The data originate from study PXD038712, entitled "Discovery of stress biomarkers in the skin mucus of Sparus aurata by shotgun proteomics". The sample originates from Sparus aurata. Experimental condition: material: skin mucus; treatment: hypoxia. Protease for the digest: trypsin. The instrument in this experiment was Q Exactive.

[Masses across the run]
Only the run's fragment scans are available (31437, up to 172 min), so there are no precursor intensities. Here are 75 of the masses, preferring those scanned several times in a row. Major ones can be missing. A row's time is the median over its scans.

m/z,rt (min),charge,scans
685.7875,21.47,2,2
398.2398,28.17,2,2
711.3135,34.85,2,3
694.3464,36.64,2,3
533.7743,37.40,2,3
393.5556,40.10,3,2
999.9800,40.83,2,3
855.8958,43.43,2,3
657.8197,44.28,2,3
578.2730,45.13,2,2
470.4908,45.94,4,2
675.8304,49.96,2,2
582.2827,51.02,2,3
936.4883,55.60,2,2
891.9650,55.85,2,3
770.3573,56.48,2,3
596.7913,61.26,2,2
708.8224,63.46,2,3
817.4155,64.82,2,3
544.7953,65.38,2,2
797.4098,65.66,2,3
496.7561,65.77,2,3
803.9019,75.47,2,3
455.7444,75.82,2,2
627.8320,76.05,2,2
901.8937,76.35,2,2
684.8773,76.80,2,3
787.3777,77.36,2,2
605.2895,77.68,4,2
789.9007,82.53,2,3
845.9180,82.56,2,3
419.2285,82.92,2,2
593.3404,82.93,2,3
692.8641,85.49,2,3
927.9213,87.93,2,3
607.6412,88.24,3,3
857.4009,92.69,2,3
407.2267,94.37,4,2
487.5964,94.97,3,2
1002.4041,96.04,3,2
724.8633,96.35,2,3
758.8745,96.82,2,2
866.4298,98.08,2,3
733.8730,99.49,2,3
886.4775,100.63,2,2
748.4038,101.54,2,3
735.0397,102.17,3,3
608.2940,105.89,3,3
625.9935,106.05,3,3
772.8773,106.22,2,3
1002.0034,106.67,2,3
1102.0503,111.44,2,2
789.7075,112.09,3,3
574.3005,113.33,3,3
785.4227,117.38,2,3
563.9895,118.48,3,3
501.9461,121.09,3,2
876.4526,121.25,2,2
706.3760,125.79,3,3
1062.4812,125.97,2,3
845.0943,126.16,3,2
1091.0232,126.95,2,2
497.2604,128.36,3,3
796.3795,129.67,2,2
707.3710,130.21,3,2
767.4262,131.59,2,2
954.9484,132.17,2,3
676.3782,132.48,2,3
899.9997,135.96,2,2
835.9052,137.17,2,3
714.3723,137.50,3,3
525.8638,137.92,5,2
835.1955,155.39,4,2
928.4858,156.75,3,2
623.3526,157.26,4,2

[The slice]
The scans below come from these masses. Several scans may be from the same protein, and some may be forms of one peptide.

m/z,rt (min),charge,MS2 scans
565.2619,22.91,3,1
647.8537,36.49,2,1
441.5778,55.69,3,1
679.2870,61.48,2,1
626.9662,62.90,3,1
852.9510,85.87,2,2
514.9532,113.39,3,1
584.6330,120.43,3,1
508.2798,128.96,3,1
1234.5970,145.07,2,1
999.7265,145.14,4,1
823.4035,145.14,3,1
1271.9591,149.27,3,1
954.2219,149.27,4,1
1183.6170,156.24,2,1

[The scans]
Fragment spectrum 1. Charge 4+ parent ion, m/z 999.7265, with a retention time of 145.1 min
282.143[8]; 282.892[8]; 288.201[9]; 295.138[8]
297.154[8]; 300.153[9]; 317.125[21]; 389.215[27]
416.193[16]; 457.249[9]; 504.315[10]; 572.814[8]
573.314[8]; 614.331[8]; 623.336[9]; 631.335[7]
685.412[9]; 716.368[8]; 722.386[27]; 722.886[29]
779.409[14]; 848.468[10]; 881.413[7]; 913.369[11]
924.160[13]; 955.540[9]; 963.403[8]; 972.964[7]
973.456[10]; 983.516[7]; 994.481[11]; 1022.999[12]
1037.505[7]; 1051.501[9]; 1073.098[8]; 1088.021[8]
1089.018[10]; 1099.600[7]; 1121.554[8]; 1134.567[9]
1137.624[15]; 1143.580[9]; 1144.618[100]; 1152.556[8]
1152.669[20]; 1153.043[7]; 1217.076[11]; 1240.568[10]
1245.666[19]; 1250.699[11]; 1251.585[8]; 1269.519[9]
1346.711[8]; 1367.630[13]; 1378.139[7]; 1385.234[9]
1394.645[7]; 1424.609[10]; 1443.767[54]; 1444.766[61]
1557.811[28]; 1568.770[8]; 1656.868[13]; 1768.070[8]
Candidate: FLQMC(+57.02)DSKEEGVDGDNVNMAVVNPTTPAQYFHLLR
Reliability: 0.90
Protein: 2-oxoadipate dehydrogenase complex component E1 (DHTKD1, A0A671UUT2)
Assigned peaks: 282.14 internal-PTT-H2O; 288.20 y(2); 297.15 internal-PAQ; 300.15 internal-PTT; 317.13 internal-NMA; 389.22 b(3); 416.19 internal-VNMA; 572.81 y(9)²⁺; 573.31 y(9)²⁺ isotope; 614.33 y(10)-H2O²⁺; 623.34 y(10)²⁺; 685.41 y(5); 722.39 y(12)²⁺; 722.89 y(12)²⁺ isotope; 779.41 y(13)²⁺; 848.47 y(6); 913.37 b(16)²⁺; 1134.57 y(20)-NH3²⁺; 1144.62 y(9); 1245.67 y(10); 1346.71 y(11); 1424.61 b(12); 1443.77 y(12); 1444.77 y(12) isotope; 1557.81 y(13); 1656.87 y(14)

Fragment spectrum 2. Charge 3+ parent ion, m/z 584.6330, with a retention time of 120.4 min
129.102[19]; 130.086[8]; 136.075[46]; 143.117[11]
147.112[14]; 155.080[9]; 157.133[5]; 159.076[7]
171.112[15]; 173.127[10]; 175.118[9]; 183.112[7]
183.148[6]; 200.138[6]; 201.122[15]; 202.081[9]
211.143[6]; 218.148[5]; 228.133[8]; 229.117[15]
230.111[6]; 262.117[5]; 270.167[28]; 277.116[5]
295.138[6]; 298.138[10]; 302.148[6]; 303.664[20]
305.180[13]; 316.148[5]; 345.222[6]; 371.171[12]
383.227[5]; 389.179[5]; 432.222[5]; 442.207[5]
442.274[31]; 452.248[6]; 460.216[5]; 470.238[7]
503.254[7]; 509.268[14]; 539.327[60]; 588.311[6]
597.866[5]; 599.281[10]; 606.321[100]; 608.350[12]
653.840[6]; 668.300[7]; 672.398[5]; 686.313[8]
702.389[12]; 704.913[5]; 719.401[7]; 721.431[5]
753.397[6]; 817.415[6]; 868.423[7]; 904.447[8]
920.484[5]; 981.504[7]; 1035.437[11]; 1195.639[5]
Candidate: VALNFESASNLPGFSAK
Reliability: 0.90
Protein: Caspase-3 (CASP3, A0A671VEE6)
Assigned peaks: 129.10 y(1)-H2O; 130.09 y(1)-NH3; 143.12 a(2); 147.11 y(1); 171.11 b(2); 200.14 y(2)-H2O; 201.12 y(2)-NH3; 218.15 y(2); 302.15 internal-PGF; 303.66 y(6)²⁺; 305.18 y(3); 389.18 internal-PGFS; 452.25 y(4); 460.22 internal-PGFSA; 509.27 y(5); 588.31 y(6)-H2O; 606.32 y(6); 719.40 y(7); 920.48 y(9)

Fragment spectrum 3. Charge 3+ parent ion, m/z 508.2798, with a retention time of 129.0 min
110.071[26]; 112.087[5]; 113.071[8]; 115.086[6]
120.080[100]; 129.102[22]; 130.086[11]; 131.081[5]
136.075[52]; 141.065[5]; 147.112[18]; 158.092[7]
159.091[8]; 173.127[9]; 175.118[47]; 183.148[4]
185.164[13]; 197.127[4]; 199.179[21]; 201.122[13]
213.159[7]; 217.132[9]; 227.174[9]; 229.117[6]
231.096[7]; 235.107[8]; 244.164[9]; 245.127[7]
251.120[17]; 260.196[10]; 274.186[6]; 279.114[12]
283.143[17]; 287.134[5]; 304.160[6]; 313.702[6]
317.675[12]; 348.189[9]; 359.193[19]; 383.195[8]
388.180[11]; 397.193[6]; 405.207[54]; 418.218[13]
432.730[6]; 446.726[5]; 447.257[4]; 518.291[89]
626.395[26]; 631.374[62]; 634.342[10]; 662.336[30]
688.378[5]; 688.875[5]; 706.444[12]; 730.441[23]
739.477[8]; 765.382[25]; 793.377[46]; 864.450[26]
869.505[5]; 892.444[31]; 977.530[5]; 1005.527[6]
Candidate: FNRPFMVIITER
Reliability: 0.99
Protein: Thyroxine-binding globulin (LOC115581111, A0A671VW10)
Assigned peaks: 112.09 immonium R-NH3; 120.08 immonium F; 158.09 y(1)-NH3; 175.12 y(1); 185.16 internal-VI-CO; 199.18 internal-II-CO; 213.16 internal-VI; 217.13 internal-PF-CO; 227.17 internal-II; 231.10 internal-TE; 245.13 internal-PF; 251.12 internal-FM-CO; 279.11 internal-FM; 287.13 y(2)-NH3; 304.16 y(2); 388.18 y(3)-NH3; 397.19 b(6)²⁺; 405.21 y(3); 418.22 b(3); 446.73 b(7)²⁺; 518.29 y(4); 631.37 y(5); 634.34 a(5); 662.34 b(5); 688.38 y(11)²⁺; 688.88 y(11)²⁺ isotope; 730.44 y(6); 765.38 a(6); 793.38 b(6); 864.45 a(7); 892.44 b(7); 977.53 a(8); 1005.53 b(8)

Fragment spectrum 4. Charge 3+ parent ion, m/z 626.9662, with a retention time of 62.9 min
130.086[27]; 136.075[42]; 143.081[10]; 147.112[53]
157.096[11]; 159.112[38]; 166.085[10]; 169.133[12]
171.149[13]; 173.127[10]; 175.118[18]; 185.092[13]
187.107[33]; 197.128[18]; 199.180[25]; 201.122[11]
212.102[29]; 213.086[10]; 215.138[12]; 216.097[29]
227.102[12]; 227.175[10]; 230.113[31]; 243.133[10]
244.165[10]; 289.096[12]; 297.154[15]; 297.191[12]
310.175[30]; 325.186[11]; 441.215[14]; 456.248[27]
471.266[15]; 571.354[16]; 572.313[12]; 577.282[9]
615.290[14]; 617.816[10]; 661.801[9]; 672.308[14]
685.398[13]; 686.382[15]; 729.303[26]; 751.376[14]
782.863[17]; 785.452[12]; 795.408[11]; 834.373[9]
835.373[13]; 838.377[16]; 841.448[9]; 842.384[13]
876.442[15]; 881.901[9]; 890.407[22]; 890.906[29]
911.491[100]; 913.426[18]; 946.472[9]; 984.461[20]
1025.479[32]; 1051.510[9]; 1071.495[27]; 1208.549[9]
Candidate: VSQLENHSAAIC(+57.02)QMYK
Reliability: 0.99
Protein: A kinase (PRKA) anchor protein 8-like (akap8l, A0A671TD72)
Assigned peaks: 130.09 y(1)-NH3; 136.08 immonium Y; 147.11 y(1); 159.11 a(2); 187.11 b(2); 212.10 internal-SAA-H2O; 230.11 internal-SAA; 297.15 b(3)-H2O; 310.18 y(2); 441.22 y(3); 661.80 y(11)²⁺; 729.30 y(5); 782.86 y(13)²⁺; 838.38 y(14)-NH3²⁺; 842.38 y(6); 881.90 y(15)-NH3²⁺; 890.41 y(15)²⁺; 890.91 y(15)²⁺ isotope; 913.43 y(7); 984.46 y(8); 1071.50 y(9); 1208.55 y(10)

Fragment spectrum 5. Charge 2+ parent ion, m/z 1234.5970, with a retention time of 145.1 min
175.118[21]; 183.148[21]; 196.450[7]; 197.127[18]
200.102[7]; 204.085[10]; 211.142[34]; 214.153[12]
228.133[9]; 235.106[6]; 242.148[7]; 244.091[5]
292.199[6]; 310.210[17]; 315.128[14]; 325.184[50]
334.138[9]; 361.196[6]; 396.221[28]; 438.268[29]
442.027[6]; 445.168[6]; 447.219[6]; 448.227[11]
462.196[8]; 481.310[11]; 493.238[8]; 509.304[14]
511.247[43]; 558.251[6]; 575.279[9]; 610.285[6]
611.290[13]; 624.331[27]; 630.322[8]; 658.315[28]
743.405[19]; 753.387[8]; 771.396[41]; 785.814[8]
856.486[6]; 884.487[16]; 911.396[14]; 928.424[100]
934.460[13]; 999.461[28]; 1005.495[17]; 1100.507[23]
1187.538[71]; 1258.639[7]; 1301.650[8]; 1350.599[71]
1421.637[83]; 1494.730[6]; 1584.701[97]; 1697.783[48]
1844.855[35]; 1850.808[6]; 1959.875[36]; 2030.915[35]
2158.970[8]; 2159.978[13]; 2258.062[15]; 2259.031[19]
Candidate: IPVQADFLYAYSTAPGYYSWR
Reliability: 0.99
Protein: Caspase-3 (CASP3, A0A671VEE6)
Assigned peaks: 175.12 y(1); 183.15 a(2); 197.13 internal-PV; 200.10 internal-QA; 211.14 b(2); 228.13 internal-VQ; 235.11 internal-YA; 292.20 b(3)-H2O; 310.21 b(3); 315.13 internal-QAD; 325.18 internal-PVQ; 334.14 internal-ADF; 361.20 y(2); 396.22 internal-PVQA; 438.27 b(4); 447.22 internal-ADFL; 448.23 y(3); 462.20 internal-QADF; 481.31 a(5); 509.30 b(5); 511.25 internal-PVQAD; 611.29 y(4); 624.33 b(6); 658.32 internal-PVQADF; 743.41 a(7); 753.39 b(7)-H2O; 771.40 b(7); 856.49 a(8); 884.49 b(8); 911.40 y(7)-NH3; 928.42 y(7); 999.46 y(8); 1100.51 y(9); 1187.54 y(10); 1350.60 y(11); 1421.64 y(12); 1584.70 y(13); 1697.78 y(14); 1844.86 y(15); 1959.88 y(16); 2030.92 y(17); 2158.97 y(18); 2159.98 y(18) isotope

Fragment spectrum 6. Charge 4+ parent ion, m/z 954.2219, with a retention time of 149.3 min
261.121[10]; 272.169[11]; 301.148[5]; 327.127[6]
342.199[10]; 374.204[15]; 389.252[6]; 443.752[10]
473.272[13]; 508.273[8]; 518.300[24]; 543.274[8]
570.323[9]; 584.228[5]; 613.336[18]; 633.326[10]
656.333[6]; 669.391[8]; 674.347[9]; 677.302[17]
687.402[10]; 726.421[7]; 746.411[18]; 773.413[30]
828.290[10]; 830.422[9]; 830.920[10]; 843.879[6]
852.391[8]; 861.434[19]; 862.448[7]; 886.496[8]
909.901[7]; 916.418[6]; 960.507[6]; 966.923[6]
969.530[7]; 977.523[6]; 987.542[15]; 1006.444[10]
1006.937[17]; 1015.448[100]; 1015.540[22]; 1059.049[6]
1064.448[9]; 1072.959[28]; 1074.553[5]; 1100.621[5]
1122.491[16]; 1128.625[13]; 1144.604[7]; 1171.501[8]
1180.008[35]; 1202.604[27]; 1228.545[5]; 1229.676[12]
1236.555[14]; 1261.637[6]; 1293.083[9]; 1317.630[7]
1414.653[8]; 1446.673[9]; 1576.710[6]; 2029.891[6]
Candidate: TLPYLVSNVIELLDVDPNDQEEDGANVDLDSQRK
Reliability: 0.99
Protein: Proteasome 26S subunit, ATPase 3 (PSMC3, A0A671U207)
Assigned peaks: 261.12 internal-PY; 301.15 internal-VSN; 327.13 internal-DPN; 342.20 internal-VIE; 374.20 internal-LPY; 473.27 internal-PYLV; 518.30 y(4); 570.32 b(5)-H2O; 584.23 internal-PNDQE; 633.33 y(5); 669.39 b(6)-H2O; 674.35 internal-PYLVSN; 677.30 y(18)³⁺; 687.40 b(6); 746.41 y(6); 843.88 y(15)-NH3²⁺; 852.39 y(15)²⁺; 861.43 y(7); 909.90 y(16)²⁺; 960.51 y(8); 966.92 y(17)²⁺; 969.53 b(9)-H2O; 987.54 b(9); 1006.44 y(18)-H2O²⁺; 1006.94 y(18)-NH3²⁺; 1015.45 y(18)²⁺; 1064.45 y(19)-NH3²⁺; 1072.96 y(19)²⁺; 1074.55 y(9); 1100.62 b(10); 1122.49 y(20)²⁺; 1171.50 y(21)-NH3²⁺; 1180.01 y(21)²⁺; 1202.60 y(11); 1229.68 b(11); 1236.56 y(22)²⁺; 1293.08 y(23)²⁺; 1317.63 y(12); 1446.67 y(13); 2029.89 y(18)

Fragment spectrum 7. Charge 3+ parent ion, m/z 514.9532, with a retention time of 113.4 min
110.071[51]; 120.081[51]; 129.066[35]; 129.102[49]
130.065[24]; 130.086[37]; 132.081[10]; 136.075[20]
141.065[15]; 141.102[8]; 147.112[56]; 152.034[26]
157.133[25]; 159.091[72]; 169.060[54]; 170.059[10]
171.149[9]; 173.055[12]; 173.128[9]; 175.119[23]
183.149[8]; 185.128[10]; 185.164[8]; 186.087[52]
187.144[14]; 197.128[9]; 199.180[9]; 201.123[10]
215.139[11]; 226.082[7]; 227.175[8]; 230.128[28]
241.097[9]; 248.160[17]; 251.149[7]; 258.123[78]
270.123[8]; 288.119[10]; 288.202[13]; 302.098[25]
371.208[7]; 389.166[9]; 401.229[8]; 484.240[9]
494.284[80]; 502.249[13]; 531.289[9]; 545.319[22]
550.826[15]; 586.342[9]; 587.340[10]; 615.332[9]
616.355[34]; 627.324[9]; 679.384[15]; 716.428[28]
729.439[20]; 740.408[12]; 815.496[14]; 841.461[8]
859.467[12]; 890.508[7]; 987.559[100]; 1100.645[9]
Candidate: GQWAIPFRPELTK
Reliability: 0.99
Protein: a variant or close relative of Thyroxine-binding globulin (LOC115581111, A0A671VW10)
Assigned peaks: 120.08 immonium F; 129.10 y(1)-H2O; 130.09 y(1)-NH3; 147.11 y(1); 157.13 internal-AI-CO; 159.09 immonium W; 169.06 b(2)-NH3; 185.13 internal-AI; 186.09 b(2); 187.14 internal-LT-CO; 197.13 internal-LT-H2O; 215.14 internal-LT; 230.13 internal-WA-CO; 248.16 y(2); 258.12 internal-WA; 371.21 internal-WAI; 401.23 internal-PFR; 494.28 y(8)²⁺; 550.83 y(9)²⁺; 586.34 y(10)²⁺; 587.34 y(5); 627.32 internal-PFRPE; 679.38 y(11)²⁺; 740.41 internal-PFRPEL; 890.51 y(7); 987.56 y(8); 1100.65 y(9)

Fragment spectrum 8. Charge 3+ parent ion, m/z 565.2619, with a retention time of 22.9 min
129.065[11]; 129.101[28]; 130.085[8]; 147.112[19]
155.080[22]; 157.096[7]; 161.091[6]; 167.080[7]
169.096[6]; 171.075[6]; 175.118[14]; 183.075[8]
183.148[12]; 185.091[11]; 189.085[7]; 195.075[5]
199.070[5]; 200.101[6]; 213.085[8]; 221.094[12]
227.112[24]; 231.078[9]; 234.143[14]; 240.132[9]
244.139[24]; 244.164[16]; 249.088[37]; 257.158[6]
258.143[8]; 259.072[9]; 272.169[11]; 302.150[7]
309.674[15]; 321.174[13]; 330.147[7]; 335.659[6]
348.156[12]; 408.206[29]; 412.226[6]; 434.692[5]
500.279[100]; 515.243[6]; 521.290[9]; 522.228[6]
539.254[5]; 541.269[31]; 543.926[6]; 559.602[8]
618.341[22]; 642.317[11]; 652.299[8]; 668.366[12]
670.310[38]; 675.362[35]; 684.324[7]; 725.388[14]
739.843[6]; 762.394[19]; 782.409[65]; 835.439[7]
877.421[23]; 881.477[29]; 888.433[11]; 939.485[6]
Candidate: SRPAEEM(+15.99)DSGPISSSK
Reliability: 0.99
Protein: Caspase-3 (CASP3, A0A671VEE6)
Assigned peaks: 129.10 y(1)-H2O; 130.09 y(1)-NH3; 147.11 y(1); 161.09 y(3)²⁺; 227.11 b(2)-NH3; 234.14 y(2); 244.14 b(2); 309.67 y(6)²⁺; 321.17 y(3); 335.66 b(6)²⁺; 408.21 y(4); 412.23 b(4); 521.29 y(5); 541.27 b(5); 543.93 prec-CH4SO³⁺; 618.34 y(6); 642.32 a(6); 652.30 b(6)-H2O; 670.31 b(6); 675.36 y(7); 762.39 y(8); 877.42 y(9)

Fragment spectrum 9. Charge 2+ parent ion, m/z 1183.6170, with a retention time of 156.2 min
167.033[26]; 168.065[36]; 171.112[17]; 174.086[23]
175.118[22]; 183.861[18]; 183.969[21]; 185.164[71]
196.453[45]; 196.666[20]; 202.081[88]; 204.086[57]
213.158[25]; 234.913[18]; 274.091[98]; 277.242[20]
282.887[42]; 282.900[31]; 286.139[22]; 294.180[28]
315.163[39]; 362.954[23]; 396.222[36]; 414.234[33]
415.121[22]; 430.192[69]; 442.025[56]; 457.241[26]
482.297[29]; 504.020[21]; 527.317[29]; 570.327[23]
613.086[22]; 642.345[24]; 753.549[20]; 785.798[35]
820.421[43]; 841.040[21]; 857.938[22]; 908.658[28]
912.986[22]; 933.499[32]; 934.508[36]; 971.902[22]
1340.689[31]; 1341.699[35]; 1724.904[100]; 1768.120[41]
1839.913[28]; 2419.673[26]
Candidate: LVSNLDPSTVMYLISYIYFK
Reliability: 0.99
Protein: Thyroxine-binding globulin (LOC115581111, A0A671VW10)
Assigned peaks: 185.16 a(2); 213.16 b(2); 286.14 internal-PST; 294.18 y(2); 315.16 internal-SNL; 396.22 b(4)-H2O; 414.23 b(4); 430.19 internal-SNLD; 457.24 y(3); 527.32 b(5); 570.33 y(4); 642.35 b(6); 820.42 y(6); 933.50 y(7); 934.51 y(7) isotope; 1340.69 y(10); 1341.70 y(10) isotope; 1724.90 y(14); 1839.91 y(15)

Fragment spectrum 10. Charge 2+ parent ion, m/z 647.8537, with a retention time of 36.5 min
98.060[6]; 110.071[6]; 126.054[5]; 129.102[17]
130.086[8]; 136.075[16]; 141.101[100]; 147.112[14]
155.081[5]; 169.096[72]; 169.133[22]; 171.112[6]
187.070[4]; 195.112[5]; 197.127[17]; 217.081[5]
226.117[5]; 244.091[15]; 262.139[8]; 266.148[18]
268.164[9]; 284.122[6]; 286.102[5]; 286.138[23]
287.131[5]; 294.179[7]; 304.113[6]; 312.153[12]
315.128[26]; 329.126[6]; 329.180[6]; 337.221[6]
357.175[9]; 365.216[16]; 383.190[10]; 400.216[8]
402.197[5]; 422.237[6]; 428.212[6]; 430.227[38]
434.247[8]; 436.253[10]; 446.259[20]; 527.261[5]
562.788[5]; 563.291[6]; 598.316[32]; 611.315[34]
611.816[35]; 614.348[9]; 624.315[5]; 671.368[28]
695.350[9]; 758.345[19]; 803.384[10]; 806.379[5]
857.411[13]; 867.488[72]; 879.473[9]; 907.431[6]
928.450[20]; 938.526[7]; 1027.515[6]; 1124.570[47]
Candidate: LGDAAPVGPAPTTK
Reliability: 0.99
Protein: plus-end-directed kinesin ATPase (KIF1B, A0A671V1I5)
Assigned peaks: 129.10 y(1)-H2O; 130.09 y(1)-NH3; 147.11 y(1); 171.11 b(2); 226.12 internal-GPA; 244.09 internal-GDA; 268.16 internal-APV; 286.14 b(3); 315.13 internal-GDAA; 329.18 a(4); 357.18 b(4); 400.22 a(5); 422.24 internal-PVGPA; 428.21 b(5); 434.25 y(9)²⁺; 446.26 y(4); 614.35 y(6); 671.37 y(7); 867.49 y(9); 938.53 y(10)
Likely co-fragmented peptide: APPVAVC(+57.02)PAPADK, 2+, precursor 646.84. Ions: 169.10 b(2); 262.14 y(2); 266.15 b(3); 365.22 b(4); 430.23 y(4); 436.25 b(5); 598.32 y(6); 695.35 b(7); 758.35 y(7); 857.41 y(8); 928.45 y(9); 1027.52 y(10); 1124.57 y(11)

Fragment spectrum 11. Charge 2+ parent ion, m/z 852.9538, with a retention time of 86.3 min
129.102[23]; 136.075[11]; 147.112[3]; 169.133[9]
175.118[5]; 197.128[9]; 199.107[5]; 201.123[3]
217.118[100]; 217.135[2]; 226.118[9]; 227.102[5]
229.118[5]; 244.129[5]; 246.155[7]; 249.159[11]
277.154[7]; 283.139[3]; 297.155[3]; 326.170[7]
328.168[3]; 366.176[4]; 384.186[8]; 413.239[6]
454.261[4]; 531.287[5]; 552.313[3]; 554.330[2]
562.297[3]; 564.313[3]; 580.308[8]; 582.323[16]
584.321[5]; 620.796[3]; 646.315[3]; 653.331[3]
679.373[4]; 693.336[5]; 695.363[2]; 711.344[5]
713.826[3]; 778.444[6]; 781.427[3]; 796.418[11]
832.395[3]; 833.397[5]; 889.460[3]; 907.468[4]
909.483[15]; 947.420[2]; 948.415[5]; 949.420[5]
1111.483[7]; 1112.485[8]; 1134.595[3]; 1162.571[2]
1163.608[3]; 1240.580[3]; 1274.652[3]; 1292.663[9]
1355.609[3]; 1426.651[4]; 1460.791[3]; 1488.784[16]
Candidate: GAKPEVPVMPQGTPVPT
Reliability: 0.99
Protein: DNA-(apurinic or apyrimidinic site) lyase (rps3, A0A671UC86)
Assigned peaks: 169.13 internal-VP-CO; 197.13 internal-VP; 199.11 y(2)-H2O; 201.12 internal-EV-CO; 217.12 y(2); 226.12 internal-PQ; 227.10 internal-PE; 229.12 internal-EV; 283.14 internal-PQG; 326.17 internal-PEV; 328.17 internal-PVM; 384.19 internal-PQGT; 413.24 y(4); 454.26 internal-KPEV; 554.33 a(6); 564.31 b(6)-H2O; 580.31 internal-PQGTPV; 582.32 b(6); 653.33 internal-PEVPVM; 679.37 b(7); 695.36 b(14)²⁺; 778.44 b(8); 796.42 y(8); 909.48 b(9); 1134.60 b(11); 1274.65 b(13)-H2O; 1292.66 b(13); 1460.79 a(15); 1488.78 b(15)

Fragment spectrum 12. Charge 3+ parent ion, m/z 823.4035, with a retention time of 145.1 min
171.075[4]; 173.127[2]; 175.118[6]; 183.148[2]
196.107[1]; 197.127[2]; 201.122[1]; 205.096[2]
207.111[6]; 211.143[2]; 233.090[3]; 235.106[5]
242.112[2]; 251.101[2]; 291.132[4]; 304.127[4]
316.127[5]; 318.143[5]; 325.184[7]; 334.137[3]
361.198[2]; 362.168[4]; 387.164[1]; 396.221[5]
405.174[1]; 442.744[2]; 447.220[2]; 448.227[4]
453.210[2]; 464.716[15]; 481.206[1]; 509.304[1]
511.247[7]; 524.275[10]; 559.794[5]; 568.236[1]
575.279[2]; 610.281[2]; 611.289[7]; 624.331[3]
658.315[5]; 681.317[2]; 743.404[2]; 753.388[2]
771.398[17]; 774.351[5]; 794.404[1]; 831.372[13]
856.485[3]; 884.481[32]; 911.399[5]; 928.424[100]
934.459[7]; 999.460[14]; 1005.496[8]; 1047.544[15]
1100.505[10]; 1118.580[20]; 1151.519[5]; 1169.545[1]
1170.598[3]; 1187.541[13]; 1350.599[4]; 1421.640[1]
Same neutral mass as scan 5, at another charge and at about the same time. Recurring here: scan 5's y(3), y(4), y(7), y(8), y(9), y(10), y(11) and y(12).
Candidate: IPVQADFLYAYSTAPGYYSWR
Reliability: 0.99
Protein: Caspase-3 (CASP3, A0A671VEE6)
Assigned peaks: 175.12 y(1); 183.15 a(2); 197.13 internal-PV; 207.11 internal-YA-CO; 211.14 b(2); 233.09 internal-YS-H2O; 235.11 internal-YA; 251.10 internal-YS; 318.14 internal-PGY; 325.18 internal-PVQ; 334.14 internal-ADF; 361.20 y(2); 396.22 internal-PVQA; 447.22 internal-ADFL; 448.23 y(3); 464.72 y(7)²⁺; 481.21 internal-PGYY; 509.30 b(5); 511.25 internal-LYAY; 568.24 internal-PGYYS; 611.29 y(4); 624.33 b(6); 658.32 internal-PVQADF; 743.40 a(7); 753.39 b(7)-H2O; 771.40 b(7); 774.35 y(5); 831.37 y(6); 856.49 a(8); 884.48 b(8); 911.40 y(7)-NH3; 928.42 y(7); 999.46 y(8); 1047.54 b(9); 1100.51 y(9); 1118.58 b(10); 1187.54 y(10); 1350.60 y(11); 1421.64 y(12)

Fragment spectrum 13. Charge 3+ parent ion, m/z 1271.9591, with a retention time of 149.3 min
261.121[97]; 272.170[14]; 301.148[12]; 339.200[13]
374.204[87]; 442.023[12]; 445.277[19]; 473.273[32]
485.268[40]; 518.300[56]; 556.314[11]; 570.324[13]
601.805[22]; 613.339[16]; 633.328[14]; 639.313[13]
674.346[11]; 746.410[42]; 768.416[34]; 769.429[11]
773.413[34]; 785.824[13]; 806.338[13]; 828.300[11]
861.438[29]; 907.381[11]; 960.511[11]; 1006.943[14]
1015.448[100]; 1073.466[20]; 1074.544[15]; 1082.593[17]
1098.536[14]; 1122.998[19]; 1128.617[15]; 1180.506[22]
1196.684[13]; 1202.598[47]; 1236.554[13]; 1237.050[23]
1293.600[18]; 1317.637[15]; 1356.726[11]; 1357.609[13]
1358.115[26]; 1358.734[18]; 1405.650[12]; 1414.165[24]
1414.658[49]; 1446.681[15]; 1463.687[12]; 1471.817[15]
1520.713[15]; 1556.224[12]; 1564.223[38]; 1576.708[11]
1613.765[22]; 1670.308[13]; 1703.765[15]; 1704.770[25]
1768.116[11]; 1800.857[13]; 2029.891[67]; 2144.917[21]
The same neutral mass as scan 6, in a different charge state and at about the same time. Recurring here: scan 6's y(8), y(9), y(11), y(12), y(13), y(18), y(18)²⁺ and y(22)²⁺.
Candidate: TLPYLVSNVIELLDVDPNDQEEDGANVDLDSQRK
Reliability: 0.99
Protein: Proteasome 26S subunit, ATPase 3 (PSMC3, A0A671U207)
Assigned peaks: 261.12 internal-PY; 301.15 internal-VSN; 374.20 internal-LPY; 473.27 internal-PYLV; 518.30 y(4); 570.32 b(5)-H2O; 601.81 y(11)²⁺; 633.33 y(5); 674.35 internal-PYLVSN; 746.41 y(6); 861.44 y(7); 960.51 y(8); 1006.94 y(18)-NH3²⁺; 1015.45 y(18)²⁺; 1074.54 y(9); 1202.60 y(11); 1236.55 y(22)²⁺; 1237.05 y(22)²⁺ isotope; 1317.64 y(12); 1357.61 y(24)²⁺; 1358.12 y(24)²⁺ isotope; 1405.65 y(25)-NH3²⁺; 1414.17 y(25)²⁺; 1414.66 y(25)²⁺ isotope; 1446.68 y(13); 1463.69 y(26)²⁺; 1520.71 y(27)²⁺; 1564.22 y(28)²⁺; 1613.77 y(29)²⁺; 1670.31 y(30)²⁺; 1703.77 y(15); 1704.77 y(15) isotope; 2029.89 y(18); 2144.92 y(19)

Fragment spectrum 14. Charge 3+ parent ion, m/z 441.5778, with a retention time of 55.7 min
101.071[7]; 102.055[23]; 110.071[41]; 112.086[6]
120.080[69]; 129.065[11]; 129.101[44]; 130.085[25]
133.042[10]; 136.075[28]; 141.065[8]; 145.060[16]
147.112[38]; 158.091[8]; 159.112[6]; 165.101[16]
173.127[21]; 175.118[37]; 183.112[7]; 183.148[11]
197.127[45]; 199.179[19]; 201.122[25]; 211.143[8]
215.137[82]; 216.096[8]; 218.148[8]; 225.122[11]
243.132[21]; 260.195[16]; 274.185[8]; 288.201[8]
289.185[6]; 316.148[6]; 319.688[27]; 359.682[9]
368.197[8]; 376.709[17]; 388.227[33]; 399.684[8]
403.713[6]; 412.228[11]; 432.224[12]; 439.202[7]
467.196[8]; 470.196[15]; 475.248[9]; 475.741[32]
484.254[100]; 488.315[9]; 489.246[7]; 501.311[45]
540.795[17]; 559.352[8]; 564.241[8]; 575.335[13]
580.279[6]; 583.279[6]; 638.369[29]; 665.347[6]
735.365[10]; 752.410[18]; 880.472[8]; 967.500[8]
Candidate: ELLSGANHINVR
Reliability: 0.99
Protein: Phosphoglucomutase 1 (efcab7, A0A671W698)
Assigned peaks: 101.07 internal-GA-CO; 102.06 a(1); 110.07 immonium H; 112.09 immonium R-NH3; 129.07 internal-GA; 145.06 internal-SG; 158.09 y(1)-NH3; 173.13 internal-LS-CO; 175.12 y(1); 183.11 internal-LS-H2O; 201.12 internal-LS; 215.14 a(2); 216.10 internal-SGA; 225.12 b(2)-H2O; 243.13 b(2); 274.19 y(2); 319.69 y(5)²⁺; 368.20 y(6)-NH3²⁺; 376.71 y(6)²⁺; 388.23 y(3); 403.71 y(7)-NH3²⁺; 412.23 y(7)²⁺; 432.22 y(8)-NH3²⁺; 475.25 y(9)-H2O²⁺; 475.74 y(9)-NH3²⁺; 484.25 y(9)²⁺; 501.31 y(4); 540.80 y(10)²⁺; 638.37 y(5); 752.41 y(6); 880.47 y(8); 967.50 y(9)

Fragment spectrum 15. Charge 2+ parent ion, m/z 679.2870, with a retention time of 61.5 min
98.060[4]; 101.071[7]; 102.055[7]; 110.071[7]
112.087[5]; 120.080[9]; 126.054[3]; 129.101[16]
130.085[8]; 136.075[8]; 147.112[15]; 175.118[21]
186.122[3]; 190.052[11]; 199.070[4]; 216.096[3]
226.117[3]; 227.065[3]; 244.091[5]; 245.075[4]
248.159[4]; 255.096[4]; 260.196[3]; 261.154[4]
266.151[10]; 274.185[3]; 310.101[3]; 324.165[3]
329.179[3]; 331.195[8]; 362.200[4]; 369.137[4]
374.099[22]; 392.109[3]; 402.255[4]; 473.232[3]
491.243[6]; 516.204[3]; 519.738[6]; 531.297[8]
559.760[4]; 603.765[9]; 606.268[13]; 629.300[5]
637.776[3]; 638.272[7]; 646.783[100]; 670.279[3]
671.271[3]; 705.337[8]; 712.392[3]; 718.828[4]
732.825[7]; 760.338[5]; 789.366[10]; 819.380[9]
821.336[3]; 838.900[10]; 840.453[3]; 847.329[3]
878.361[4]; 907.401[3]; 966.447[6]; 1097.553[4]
Candidate: EDM(+15.99)FNVDENTK
Reliability: 0.90
Protein: Thyroxine-binding globulin (LOC115581111, A0A671VW10)
Assigned peaks: 102.06 a(1); 120.08 immonium F; 129.10 y(1)-H2O; 130.09 y(1)-NH3; 147.11 y(1); 227.07 b(2)-H2O; 245.08 b(2); 248.16 y(2); 362.20 y(3); 374.10 b(3)-H2O; 392.11 b(3); 473.23 y(4)-H2O; 491.24 y(4); 606.27 y(5); 670.28 prec-H2O²⁺; 705.34 y(6); 819.38 y(7); 966.45 y(8)

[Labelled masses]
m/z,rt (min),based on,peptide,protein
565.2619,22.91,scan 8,SRPAEEM(+15.99)DSGPISSSK,CASP3
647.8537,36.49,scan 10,LGDAAPVGPAPTTK,KIF1B
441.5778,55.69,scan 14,ELLSGANHINVR,efcab7
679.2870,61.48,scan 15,EDM(+15.99)FNVDENTK,Thyroxine-binding globulin (A0A671VW10)
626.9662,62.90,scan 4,VSQLENHSAAIC(+57.02)QMYK,akap8l
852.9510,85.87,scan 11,GAKPEVPVMPQGTPVPT,rps3
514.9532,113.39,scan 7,GQWAIPFRPELTK,a variant or close relative of Thyroxine-binding globulin (A0A671VW10)
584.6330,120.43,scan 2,VALNFESASNLPGFSAK,CASP3
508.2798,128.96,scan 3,FNRPFMVIITER,Thyroxine-binding globulin (A0A671VW10)
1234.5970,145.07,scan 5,IPVQADFLYAYSTAPGYYSWR,CASP3
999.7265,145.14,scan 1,FLQMC(+57.02)DSKEEGVDGDNVNMAVVNPTTPAQYFHLLR,DHTKD1
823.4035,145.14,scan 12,IPVQADFLYAYSTAPGYYSWR,CASP3
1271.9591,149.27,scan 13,TLPYLVSNVIELLDVDPNDQEEDGANVDLDSQRK,PSMC3
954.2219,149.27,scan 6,TLPYLVSNVIELLDVDPNDQEEDGANVDLDSQRK,PSMC3
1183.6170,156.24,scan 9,LVSNLDPSTVMYLISYIYFK,Thyroxine-binding globulin (A0A671VW10)

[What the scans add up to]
- Scans 2, 5, 8 and 12: 3 peptides of Caspase-3 (CASP3, A0A671VEE6). These scans cover residues 28-43, 200-220 and 256-272 of its 290 residues.
- Scans 3, 7, 9 and 15: 4 peptides of Thyroxine-binding globulin (LOC115581111, A0A671VW10) or of its close relatives.